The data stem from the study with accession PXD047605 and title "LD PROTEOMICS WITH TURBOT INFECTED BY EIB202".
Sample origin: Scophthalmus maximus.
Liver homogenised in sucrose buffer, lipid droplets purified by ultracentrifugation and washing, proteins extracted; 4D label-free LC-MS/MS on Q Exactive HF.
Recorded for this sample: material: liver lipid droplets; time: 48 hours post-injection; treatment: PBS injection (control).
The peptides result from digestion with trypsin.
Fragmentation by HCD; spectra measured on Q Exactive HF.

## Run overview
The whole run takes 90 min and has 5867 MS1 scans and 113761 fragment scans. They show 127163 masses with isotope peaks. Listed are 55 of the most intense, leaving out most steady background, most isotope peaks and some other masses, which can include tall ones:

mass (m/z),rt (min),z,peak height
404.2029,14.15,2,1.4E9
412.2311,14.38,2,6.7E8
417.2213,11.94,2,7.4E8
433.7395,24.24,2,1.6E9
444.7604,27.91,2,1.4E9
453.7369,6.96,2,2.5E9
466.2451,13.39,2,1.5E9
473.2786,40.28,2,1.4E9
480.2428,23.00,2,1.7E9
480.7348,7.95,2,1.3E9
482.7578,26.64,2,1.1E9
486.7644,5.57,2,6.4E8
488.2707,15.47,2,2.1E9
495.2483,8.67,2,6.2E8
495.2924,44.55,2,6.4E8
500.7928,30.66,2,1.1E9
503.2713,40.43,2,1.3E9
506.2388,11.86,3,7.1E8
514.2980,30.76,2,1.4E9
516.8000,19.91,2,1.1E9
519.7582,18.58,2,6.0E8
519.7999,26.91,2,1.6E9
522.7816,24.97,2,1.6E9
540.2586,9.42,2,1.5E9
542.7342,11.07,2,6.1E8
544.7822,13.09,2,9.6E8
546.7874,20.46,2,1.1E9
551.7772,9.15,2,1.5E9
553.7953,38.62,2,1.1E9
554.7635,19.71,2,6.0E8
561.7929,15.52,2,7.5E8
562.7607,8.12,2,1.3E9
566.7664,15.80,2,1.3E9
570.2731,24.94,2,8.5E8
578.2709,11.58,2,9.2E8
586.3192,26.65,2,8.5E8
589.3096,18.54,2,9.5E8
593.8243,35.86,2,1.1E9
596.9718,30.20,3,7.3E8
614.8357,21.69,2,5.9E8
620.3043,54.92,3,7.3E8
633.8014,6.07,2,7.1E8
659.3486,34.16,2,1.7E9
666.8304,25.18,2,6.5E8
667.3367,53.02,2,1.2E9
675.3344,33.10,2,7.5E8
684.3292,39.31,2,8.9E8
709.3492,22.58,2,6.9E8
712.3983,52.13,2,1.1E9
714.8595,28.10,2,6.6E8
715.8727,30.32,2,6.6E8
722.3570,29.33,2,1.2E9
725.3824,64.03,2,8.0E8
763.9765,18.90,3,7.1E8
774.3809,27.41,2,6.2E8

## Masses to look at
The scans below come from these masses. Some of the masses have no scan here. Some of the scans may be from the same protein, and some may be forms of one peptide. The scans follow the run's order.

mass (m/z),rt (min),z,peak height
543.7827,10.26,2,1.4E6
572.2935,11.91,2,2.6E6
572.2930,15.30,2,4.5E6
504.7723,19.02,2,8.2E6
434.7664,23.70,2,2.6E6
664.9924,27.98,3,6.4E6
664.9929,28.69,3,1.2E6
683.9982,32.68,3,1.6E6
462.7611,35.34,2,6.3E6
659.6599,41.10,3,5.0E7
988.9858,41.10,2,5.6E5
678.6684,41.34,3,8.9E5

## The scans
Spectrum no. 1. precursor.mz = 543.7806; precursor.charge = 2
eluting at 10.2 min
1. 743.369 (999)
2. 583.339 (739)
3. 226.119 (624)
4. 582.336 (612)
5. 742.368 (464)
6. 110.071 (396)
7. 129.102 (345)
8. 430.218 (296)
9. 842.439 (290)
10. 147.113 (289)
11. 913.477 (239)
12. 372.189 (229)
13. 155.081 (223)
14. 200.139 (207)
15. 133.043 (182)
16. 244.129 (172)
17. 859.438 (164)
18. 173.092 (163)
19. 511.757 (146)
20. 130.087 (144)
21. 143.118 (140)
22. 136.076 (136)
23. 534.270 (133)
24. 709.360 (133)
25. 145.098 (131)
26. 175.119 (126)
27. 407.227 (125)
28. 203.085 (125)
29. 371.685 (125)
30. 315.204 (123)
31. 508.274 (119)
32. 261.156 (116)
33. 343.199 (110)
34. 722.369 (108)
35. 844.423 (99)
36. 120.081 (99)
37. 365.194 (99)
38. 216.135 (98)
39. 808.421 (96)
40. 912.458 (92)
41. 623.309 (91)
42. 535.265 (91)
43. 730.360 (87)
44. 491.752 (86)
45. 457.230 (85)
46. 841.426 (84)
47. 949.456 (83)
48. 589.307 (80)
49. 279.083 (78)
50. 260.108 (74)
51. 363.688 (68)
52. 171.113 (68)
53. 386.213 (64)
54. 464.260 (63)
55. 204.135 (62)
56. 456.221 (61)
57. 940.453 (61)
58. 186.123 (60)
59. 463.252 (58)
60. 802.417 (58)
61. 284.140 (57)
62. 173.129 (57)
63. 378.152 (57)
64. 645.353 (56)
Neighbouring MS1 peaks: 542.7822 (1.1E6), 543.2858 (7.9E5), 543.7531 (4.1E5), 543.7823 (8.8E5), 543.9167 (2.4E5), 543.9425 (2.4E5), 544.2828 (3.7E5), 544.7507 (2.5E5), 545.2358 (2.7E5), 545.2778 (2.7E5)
Assigned peaks:
147.113,y1
407.227,y3
508.274,y4
623.309,y5
722.369,y6
859.438,y7
430.218,y7^2
365.194,b3
464.260,b4
940.453,b8
129.102,y1-18
130.087,y1-17
841.426,y7-18
200.139,a2
912.458,a8
535.265,prec-17^2
110.071,H immonium
136.076,Y immonium
ID: NIHVDTPYK (99%)
Protein: Dolichyl-diphosphooligosaccharide--protein glycosyltransferase subunit 1 (rpn1, A0A8D3D635)
Another precursor seems to contribute: ATAVC[Carbamidomethyl]PVGGPR, charge 2, m/z 542.78; its peaks: b2 173.092, y1 175.119, b3 244.129, b4 343.199, y4 386.213, y6 582.336, y7 742.368

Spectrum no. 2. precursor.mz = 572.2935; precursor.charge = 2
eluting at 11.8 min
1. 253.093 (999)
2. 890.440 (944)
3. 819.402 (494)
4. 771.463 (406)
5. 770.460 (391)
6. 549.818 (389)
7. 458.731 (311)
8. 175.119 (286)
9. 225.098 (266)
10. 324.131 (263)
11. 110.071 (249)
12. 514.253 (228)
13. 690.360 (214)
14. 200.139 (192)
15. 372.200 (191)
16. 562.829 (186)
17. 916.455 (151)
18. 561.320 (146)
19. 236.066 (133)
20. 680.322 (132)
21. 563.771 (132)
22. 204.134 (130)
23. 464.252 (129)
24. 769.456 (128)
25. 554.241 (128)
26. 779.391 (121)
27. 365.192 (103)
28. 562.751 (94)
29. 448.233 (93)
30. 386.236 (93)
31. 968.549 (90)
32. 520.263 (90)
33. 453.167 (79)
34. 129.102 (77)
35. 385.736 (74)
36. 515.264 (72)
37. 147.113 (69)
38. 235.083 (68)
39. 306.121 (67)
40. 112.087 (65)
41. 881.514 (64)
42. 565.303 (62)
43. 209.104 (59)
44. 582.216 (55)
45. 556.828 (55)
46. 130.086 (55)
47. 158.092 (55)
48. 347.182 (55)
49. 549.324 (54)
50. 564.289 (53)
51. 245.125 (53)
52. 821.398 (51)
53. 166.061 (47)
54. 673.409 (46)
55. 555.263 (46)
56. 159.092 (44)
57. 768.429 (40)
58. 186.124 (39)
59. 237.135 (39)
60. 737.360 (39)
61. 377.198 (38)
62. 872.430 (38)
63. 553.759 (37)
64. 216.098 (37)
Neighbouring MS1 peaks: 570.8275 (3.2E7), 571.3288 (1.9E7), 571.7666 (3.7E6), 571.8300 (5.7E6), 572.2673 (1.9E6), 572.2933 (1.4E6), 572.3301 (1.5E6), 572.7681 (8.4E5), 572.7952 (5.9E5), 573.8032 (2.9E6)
Assigned peaks:
204.134,y1
464.252,y3
565.303,y4
680.322,y5
779.391,y6
916.455,y7
458.731,y7^2
515.264,y8^2
365.192,b3
186.124,y1-18
347.182,b3-18
200.139,a2
563.771,prec-17^2
110.071,H immonium
ID: NIHVDTPYK[Carbamidomethyl] (20%); or NIHVD[Carbamidomethyl]TPYK (10%)
Protein: Dolichyl-diphosphooligosaccharide--protein glycosyltransferase subunit 1 (rpn1, A0A8D3D635), if the peptide is right

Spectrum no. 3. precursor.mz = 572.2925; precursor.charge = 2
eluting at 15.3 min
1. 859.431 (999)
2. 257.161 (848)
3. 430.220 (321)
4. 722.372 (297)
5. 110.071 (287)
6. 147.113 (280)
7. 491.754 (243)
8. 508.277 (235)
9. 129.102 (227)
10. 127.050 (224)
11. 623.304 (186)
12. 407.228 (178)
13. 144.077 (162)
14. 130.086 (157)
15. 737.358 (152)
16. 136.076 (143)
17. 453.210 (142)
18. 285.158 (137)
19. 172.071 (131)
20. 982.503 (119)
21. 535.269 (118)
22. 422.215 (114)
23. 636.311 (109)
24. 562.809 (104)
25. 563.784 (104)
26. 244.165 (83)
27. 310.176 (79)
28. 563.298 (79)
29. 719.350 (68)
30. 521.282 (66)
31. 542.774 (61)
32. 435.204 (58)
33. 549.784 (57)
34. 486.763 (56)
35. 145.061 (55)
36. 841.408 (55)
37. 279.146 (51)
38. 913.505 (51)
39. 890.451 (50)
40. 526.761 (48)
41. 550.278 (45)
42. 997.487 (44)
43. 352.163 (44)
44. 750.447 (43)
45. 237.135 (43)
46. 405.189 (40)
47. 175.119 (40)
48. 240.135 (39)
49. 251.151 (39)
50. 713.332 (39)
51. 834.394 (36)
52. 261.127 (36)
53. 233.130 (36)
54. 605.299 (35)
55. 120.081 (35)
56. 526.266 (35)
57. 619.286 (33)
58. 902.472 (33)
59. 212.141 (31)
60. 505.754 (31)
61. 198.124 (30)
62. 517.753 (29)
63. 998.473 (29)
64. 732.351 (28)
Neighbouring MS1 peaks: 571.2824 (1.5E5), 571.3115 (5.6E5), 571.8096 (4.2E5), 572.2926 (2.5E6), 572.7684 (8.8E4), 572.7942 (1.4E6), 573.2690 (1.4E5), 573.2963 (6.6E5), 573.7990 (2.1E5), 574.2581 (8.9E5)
Against scan 1, the neutral mass is about 57.02 Da heavier. The peaks in common include that scan's y1, y3, y4, y5, y6, y7 and y7^2. Shifted by that mass: that scan's b3 to 422.215, b4 to 521.282.
Assigned peaks:
147.113,y1
310.176,y2
407.228,y3
508.277,y4
623.304,y5
722.372,y6
859.431,y7
430.220,y7^2
486.763,y8^2
172.071,b1
285.158,b2
422.215,b3
521.282,b4
636.311,b5
737.358,b6
129.102,y1-18
130.086,y1-17
605.299,y5-18
405.189,b3-17
619.286,b5-17
719.350,b6-18
144.077,a1
257.161,a2
563.784,prec-17^2
237.135,internal HV
251.151,internal IH
352.163,internal HVD
453.210,internal HVDT
110.071,H immonium
136.076,Y immonium
ID: [Carbamidomethyl]-NIHVDTPYK (90%)
Protein: Dolichyl-diphosphooligosaccharide--protein glycosyltransferase subunit 1 (rpn1, A0A8D3D635)

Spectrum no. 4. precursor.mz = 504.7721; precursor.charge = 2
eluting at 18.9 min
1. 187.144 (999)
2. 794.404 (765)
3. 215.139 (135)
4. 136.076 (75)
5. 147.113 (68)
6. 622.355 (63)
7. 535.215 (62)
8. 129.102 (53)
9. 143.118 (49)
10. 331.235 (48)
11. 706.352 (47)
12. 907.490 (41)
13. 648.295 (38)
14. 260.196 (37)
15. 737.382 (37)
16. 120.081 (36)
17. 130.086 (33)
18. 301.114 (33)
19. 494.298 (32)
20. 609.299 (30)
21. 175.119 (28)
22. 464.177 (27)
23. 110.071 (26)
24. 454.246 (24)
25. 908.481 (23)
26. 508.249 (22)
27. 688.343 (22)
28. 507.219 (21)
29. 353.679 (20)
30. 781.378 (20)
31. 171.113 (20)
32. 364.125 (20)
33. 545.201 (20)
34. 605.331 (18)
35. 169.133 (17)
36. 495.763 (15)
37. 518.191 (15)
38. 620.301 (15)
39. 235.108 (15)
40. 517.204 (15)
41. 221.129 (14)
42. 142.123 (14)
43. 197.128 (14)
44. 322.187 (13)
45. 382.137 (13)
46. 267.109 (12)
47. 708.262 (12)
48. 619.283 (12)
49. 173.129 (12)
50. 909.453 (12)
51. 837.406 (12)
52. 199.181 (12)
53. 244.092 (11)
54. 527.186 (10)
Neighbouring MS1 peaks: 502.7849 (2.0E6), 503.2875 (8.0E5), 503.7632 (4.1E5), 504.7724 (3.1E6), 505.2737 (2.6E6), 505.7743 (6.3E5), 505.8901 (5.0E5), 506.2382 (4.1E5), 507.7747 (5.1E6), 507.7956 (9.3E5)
Assigned peaks:
147.113,y1
260.196,y2
331.235,y3
494.298,y4
622.355,y5
737.382,y6
794.404,y7
907.490,y8
454.246,y8^2
215.139,b2
129.102,y1-18
130.086,y1-17
605.331,y5-17
197.128,b2-18
187.144,a2
495.763,prec-18^2
143.118,internal LG-28
171.113,internal LG
235.108,internal YA
244.092,internal DQ
301.114,internal GDQ
464.177,internal GDQY
136.076,Y immonium
ID: TLGDQYALK (99%)
Protein: Dolichyl-diphosphooligosaccharide--protein glycosyltransferase subunit 1 (rpn1, A0A8D3D635)

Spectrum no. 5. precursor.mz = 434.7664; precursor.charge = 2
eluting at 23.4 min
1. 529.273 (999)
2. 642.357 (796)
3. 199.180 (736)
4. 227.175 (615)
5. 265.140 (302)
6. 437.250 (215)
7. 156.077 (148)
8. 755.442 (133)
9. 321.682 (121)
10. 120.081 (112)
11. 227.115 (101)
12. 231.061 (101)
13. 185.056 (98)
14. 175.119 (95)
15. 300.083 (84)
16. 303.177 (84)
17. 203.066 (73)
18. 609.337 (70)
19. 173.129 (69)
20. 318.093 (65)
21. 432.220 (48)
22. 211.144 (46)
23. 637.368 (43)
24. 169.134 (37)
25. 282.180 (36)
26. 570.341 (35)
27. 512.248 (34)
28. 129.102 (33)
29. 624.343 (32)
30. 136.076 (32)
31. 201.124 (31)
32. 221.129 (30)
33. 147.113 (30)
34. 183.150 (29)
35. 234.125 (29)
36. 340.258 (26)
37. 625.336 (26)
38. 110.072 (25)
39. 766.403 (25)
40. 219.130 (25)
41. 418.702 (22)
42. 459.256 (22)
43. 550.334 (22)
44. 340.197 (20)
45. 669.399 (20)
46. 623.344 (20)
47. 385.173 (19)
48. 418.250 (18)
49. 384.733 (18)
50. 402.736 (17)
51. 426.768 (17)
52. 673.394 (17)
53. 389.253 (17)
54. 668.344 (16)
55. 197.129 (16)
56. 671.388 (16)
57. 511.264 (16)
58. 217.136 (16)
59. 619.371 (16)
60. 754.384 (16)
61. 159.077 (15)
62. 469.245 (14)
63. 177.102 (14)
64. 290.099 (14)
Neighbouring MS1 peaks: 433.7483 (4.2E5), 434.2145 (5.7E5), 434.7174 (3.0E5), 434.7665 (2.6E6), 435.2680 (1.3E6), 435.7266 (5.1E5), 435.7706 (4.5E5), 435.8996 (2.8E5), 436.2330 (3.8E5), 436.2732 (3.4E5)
Assigned peaks:
175.119,y1
303.177,y3
432.220,y4
529.273,y5
265.140,y5^2
642.357,y6
321.682,y6^2
755.442,y7
227.175,b2
340.258,b3
511.264,y5-18
512.248,y5-17
624.343,y6-18
625.336,y6-17
199.180,a2
183.150,internal LP-28
211.144,internal LP
ID: IILPEGAR (99%)
Protein: Dolichyl-diphosphooligosaccharide--protein glycosyltransferase subunit 1 (rpn1, A0A8D3D635)

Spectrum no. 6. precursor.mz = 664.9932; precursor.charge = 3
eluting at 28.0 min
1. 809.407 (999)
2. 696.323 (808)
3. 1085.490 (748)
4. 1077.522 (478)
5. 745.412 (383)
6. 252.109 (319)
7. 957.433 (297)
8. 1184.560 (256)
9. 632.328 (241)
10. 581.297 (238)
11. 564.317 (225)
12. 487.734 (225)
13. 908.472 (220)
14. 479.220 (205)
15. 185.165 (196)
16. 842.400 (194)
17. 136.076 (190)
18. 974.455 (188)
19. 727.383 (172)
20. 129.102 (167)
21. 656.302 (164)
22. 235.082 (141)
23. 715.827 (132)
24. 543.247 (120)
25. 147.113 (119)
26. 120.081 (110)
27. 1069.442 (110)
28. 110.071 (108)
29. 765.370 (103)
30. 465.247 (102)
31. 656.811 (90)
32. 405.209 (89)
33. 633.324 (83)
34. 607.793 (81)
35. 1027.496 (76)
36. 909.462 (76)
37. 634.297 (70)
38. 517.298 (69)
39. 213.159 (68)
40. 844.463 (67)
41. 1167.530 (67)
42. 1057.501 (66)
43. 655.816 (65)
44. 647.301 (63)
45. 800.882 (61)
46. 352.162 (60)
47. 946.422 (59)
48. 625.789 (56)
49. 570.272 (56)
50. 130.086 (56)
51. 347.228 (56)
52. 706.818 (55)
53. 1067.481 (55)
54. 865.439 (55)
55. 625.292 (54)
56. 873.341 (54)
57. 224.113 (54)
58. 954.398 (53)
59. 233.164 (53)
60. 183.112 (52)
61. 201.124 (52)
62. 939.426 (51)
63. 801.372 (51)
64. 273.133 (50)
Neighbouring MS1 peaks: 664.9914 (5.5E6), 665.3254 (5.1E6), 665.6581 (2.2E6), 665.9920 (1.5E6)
Assigned peaks:
147.113,y1
347.228,y3
581.297,y5
696.323,y6
809.407,y7
405.209,y7^2
908.472,y8
213.159,b2
465.247,b4
564.317,b5
727.383,b6
842.400,b7
957.433,b8
479.220,b8^2
1085.490,b9
543.247,b9^2
1184.560,b10
129.102,y1-18
130.086,y1-17
517.298,y5-64
632.328,y6-64
745.412,y7-64
625.292,y11-17^2
706.818,y12-17^2
939.426,b8-18
1067.481,b9-18
1167.530,b10-17
185.165,a2
1057.501,a9
183.112,internal TV-18
201.124,internal TV
352.162,internal VDH
110.071,H immonium
136.076,Y immonium
625.789,y11-17^2 13C
ID: LVDHVYDDQVIDSM[Oxidation]TVK (99%)
Protein: Dolichyl-diphosphooligosaccharide--protein glycosyltransferase subunit 1 (rpn1, A0A8D3D635)

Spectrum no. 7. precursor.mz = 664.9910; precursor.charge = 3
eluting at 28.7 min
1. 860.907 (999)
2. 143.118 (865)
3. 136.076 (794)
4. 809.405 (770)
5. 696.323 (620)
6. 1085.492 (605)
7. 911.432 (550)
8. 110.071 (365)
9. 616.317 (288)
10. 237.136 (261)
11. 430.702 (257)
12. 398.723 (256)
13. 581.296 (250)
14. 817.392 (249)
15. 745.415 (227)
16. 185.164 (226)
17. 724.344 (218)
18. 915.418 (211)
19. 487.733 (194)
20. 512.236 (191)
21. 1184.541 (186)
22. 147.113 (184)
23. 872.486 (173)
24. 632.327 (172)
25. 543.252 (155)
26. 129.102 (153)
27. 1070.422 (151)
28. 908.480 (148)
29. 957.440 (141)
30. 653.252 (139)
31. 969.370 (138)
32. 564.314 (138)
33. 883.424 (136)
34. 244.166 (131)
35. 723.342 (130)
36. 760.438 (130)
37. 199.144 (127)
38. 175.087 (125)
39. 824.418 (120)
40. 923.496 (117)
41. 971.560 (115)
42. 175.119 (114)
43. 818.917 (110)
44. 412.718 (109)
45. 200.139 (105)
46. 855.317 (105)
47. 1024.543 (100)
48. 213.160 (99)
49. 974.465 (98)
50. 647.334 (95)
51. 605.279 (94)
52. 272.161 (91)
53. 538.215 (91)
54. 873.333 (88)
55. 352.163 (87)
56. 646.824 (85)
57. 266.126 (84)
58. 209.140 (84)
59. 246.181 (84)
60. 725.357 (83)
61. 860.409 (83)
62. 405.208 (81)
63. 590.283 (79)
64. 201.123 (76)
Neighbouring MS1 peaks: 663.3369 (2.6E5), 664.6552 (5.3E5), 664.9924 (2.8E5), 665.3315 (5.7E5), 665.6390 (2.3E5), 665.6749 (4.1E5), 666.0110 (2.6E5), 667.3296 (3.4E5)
The same precursor as scan 6. Shared peaks include that scan's b9, b9^2, y1, y5, y6, y7, y7^2 and y8.
Assigned peaks:
147.113,y1
246.181,y2
581.296,y5
696.323,y6
809.405,y7
405.208,y7^2
908.480,y8
213.160,b2
564.314,b5
957.440,b8
1085.492,b9
543.252,b9^2
129.102,y1-18
632.327,y6-64
915.418,b16-17^2
185.164,a2
352.163,internal VDH
110.071,H immonium
136.076,Y immonium
ID: LVDHVYDDQVIDSM[Oxidation]TVK (99%)
Protein: Dolichyl-diphosphooligosaccharide--protein glycosyltransferase subunit 1 (rpn1, A0A8D3D635)

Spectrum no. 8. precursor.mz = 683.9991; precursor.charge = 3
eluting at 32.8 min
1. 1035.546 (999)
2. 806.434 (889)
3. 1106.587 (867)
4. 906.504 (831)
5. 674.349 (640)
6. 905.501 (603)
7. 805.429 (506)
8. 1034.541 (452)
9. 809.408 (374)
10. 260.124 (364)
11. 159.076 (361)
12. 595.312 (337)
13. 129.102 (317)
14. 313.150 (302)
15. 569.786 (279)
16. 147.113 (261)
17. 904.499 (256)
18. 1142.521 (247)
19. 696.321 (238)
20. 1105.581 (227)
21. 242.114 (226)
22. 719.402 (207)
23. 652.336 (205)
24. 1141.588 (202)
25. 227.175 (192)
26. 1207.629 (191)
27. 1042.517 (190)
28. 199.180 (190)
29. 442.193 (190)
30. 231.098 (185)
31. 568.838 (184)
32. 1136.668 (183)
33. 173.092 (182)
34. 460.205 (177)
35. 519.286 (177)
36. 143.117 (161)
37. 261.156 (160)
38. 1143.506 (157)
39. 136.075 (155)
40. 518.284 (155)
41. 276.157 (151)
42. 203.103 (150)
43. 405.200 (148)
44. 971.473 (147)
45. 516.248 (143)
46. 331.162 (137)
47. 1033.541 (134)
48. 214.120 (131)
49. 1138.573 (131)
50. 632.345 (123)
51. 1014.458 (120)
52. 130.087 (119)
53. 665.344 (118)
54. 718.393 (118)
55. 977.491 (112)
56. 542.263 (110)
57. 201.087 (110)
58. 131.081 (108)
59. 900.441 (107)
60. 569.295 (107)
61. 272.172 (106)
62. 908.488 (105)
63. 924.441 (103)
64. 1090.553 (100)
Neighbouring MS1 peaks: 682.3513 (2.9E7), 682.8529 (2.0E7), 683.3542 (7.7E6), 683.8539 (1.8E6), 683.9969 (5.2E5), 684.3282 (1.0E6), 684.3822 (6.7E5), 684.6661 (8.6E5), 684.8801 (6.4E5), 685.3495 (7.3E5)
Assigned peaks:
147.113,y1
696.321,y6
809.408,y7
405.200,y7^2
908.488,y8
1014.458,b8
1142.521,b9
129.102,y1-18
130.087,y1-17
136.075,Y immonium
ID: LVDH[Carbamidomethyl]VYDDQVIDSM[Oxidation]TVK (15%); or [Carbamidomethyl]-LVDHVYDDQVIDSM[Oxidation]TVK (15%)
Protein: Dolichyl-diphosphooligosaccharide--protein glycosyltransferase subunit 1 (rpn1, A0A8D3D635), if the peptide is right

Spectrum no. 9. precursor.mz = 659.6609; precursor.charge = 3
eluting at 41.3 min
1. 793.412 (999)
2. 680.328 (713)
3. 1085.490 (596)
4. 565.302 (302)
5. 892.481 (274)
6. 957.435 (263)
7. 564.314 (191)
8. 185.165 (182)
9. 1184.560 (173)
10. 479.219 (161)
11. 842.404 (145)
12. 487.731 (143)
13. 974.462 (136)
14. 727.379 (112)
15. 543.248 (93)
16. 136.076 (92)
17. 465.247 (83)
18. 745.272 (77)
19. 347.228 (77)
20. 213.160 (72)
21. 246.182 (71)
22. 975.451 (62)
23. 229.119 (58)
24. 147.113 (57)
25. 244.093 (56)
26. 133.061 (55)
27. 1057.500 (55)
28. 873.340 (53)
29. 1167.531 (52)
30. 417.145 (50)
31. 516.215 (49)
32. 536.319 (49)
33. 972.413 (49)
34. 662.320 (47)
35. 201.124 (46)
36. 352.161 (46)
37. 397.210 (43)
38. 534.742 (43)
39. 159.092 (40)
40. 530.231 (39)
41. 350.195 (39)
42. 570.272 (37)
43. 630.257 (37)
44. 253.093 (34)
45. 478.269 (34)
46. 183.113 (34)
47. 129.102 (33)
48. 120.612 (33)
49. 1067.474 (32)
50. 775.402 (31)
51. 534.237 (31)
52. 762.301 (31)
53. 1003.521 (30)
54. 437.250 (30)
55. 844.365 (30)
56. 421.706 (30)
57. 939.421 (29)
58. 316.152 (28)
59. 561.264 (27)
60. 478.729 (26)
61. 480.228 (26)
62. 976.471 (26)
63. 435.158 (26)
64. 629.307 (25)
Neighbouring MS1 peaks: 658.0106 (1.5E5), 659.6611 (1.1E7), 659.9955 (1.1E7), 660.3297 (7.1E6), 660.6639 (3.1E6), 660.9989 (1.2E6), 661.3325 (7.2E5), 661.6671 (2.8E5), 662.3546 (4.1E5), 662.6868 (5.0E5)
Relative to scan 7, this peptide measures about 15.99 Da lighter. Recurring here: that scan's b2, b5, b8, b9, b9^2, y1 and y2. Moved by the same mass, divided by the ion's charge: scan 7's y5 to 565.302, y6 to 680.328, y7 to 793.412, y7^2 to 397.210, y8 to 892.481.
Assigned peaks:
147.113,y1
246.182,y2
347.228,y3
478.269,y4
565.302,y5
680.328,y6
793.412,y7
397.210,y7^2
892.481,y8
213.160,b2
465.247,b4
564.314,b5
727.379,b6
842.404,b7
421.706,b7^2
957.435,b8
479.219,b8^2
1085.490,b9
543.248,b9^2
1184.560,b10
129.102,y1-18
662.320,y6-18
775.402,y7-18
1003.521,y9-17
939.421,b8-18
1067.474,b9-18
1167.531,b10-17
185.165,a2
437.250,a4
536.319,a5
1057.500,a9
183.113,internal TV-18
201.124,internal TV
229.119,internal ID
244.093,internal DQ
253.093,internal DH
316.152,internal IDS
352.161,internal VDH
435.158,internal DSMT
136.076,Y immonium
ID: LVDHVYDDQVIDSMTVK (99%)
Protein: Dolichyl-diphosphooligosaccharide--protein glycosyltransferase subunit 1 (rpn1, A0A8D3D635)

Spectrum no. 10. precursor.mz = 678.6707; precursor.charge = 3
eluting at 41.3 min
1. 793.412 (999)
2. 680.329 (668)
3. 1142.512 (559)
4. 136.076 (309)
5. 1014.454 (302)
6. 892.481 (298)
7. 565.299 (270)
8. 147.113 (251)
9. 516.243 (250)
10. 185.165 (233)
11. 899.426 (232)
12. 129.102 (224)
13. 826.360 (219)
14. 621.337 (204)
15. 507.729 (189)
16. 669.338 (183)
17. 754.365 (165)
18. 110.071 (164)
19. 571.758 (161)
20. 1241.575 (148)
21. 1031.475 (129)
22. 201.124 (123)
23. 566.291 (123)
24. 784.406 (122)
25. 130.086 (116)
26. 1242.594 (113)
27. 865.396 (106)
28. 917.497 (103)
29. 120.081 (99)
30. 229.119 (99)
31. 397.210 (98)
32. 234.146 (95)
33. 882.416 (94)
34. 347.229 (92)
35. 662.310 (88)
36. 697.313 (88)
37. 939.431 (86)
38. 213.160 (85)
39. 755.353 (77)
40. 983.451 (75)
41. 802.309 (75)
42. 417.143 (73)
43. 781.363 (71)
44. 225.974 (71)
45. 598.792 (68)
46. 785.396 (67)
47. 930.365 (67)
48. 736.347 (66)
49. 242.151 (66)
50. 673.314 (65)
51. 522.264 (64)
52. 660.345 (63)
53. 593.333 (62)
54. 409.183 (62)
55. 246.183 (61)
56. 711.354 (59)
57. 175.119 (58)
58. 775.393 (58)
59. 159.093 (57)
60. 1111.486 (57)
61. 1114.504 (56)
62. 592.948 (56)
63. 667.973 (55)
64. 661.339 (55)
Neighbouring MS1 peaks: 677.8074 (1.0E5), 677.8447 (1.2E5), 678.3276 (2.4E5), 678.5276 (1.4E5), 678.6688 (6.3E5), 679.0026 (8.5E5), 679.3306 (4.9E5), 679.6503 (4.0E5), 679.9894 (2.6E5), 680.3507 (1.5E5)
Relative to scan 9, this peptide measures about 57.03 Da heavier. Recurring here: that scan's y1, y2, y3, y5, y6, y7, y7^2 and y8. Shifted by that mass: that scan's b4 to 522.264, b5 to 621.337, b6 to 784.406, b7 to 899.426, b8 to 1014.454.
Assigned peaks:
147.113,y1
246.183,y2
347.229,y3
565.299,y5
680.329,y6
793.412,y7
397.210,y7^2
892.481,y8
213.160,b2
522.264,b4
621.337,b5
784.406,b6
899.426,b7
1014.454,b8
507.729,b8^2
1142.512,b9
571.758,b9^2
1241.575,b10
129.102,y1-18
130.086,y1-17
185.165,a2
201.124,internal TV
229.119,internal ID
409.183,internal VDH[Carbamidomethyl]
110.071,H immonium
136.076,Y immonium
ID: LVDH[Carbamidomethyl]VYDDQVIDSMTVK (60%); or LVD[Carbamidomethyl]HVYDDQVIDSMTVK (10%)
Protein: Dolichyl-diphosphooligosaccharide--protein glycosyltransferase subunit 1 (rpn1, A0A8D3D635), if the peptide is right

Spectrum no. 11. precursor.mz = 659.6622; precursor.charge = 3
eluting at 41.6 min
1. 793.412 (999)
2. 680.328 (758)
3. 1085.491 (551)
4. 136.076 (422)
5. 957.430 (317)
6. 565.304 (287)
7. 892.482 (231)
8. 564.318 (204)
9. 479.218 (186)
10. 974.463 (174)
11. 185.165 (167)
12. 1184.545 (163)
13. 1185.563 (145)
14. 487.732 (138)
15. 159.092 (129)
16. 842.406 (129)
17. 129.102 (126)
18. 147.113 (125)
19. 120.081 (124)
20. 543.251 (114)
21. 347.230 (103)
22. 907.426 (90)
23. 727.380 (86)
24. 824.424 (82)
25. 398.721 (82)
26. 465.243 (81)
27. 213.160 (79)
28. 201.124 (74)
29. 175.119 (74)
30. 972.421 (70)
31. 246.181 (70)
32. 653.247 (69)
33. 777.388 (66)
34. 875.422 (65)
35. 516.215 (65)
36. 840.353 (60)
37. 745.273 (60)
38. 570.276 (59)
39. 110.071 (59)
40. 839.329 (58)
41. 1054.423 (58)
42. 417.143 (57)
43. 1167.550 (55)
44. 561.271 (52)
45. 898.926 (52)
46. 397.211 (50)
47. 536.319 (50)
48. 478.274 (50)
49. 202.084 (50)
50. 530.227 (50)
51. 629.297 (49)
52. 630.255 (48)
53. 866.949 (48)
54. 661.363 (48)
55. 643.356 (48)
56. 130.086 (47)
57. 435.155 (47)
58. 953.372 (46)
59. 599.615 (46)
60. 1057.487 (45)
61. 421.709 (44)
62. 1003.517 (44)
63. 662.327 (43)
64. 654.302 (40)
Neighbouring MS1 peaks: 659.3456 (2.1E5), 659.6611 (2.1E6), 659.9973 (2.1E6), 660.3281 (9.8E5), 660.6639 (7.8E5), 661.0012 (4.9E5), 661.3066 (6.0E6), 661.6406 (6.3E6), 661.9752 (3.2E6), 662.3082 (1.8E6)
Same precursor as scan 9 and at about the same time. Recurring here: that scan's y2, y3, y4, y5, y6, y7, y7^2 and y8.
Assigned peaks:
147.113,y1
246.181,y2
347.230,y3
478.274,y4
565.304,y5
680.328,y6
793.412,y7
397.211,y7^2
892.482,y8
213.160,b2
465.243,b4
564.318,b5
727.380,b6
842.406,b7
421.709,b7^2
957.430,b8
479.218,b8^2
1085.491,b9
543.251,b9^2
1184.545,b10
129.102,y1-18
130.086,y1-17
662.327,y6-18
1003.517,y9-17
1167.550,b10-17
907.426,b16-17^2
185.165,a2
536.319,a5
201.124,internal TV
435.155,internal DSMT
110.071,H immonium
136.076,Y immonium
ID: LVDHVYDDQVIDSMTVK (99%)
Protein: Dolichyl-diphosphooligosaccharide--protein glycosyltransferase subunit 1 (rpn1, A0A8D3D635)

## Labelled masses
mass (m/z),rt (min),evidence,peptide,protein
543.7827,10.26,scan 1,NIHVDTPYK,rpn1
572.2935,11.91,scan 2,NIHVDTPYK[Carbamidomethyl] (only a guess),"rpn1, if the peptide is right"
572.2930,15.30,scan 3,[Carbamidomethyl]-NIHVDTPYK,rpn1
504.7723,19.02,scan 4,TLGDQYALK,rpn1
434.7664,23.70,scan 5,IILPEGAR,rpn1
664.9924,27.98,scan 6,LVDHVYDDQVIDSM[Oxidation]TVK,rpn1
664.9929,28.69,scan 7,LVDHVYDDQVIDSM[Oxidation]TVK,rpn1
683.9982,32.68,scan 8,LVDH[Carbamidomethyl]VYDDQVIDSM[Oxidation]TVK (only a guess),"rpn1, if the peptide is right"
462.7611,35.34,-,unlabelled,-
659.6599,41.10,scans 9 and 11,LVDHVYDDQVIDSMTVK,rpn1
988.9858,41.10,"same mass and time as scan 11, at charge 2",LVDHVYDDQVIDSMTVK,rpn1
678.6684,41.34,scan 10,LVDH[Carbamidomethyl]VYDDQVIDSMTVK (uncertain),"rpn1, if the peptide is right"

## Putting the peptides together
- Scans 1, 3, 4, 5, 6, 7, 9 and 11: 4 peptides of Dolichyl-diphosphooligosaccharide--protein glycosyltransferase subunit 1 (rpn1, A0A8D3D635). These scans cover residues 344-352 and 355-388 of its 607 residues. Scans 2, 8 and 10 may belong here too.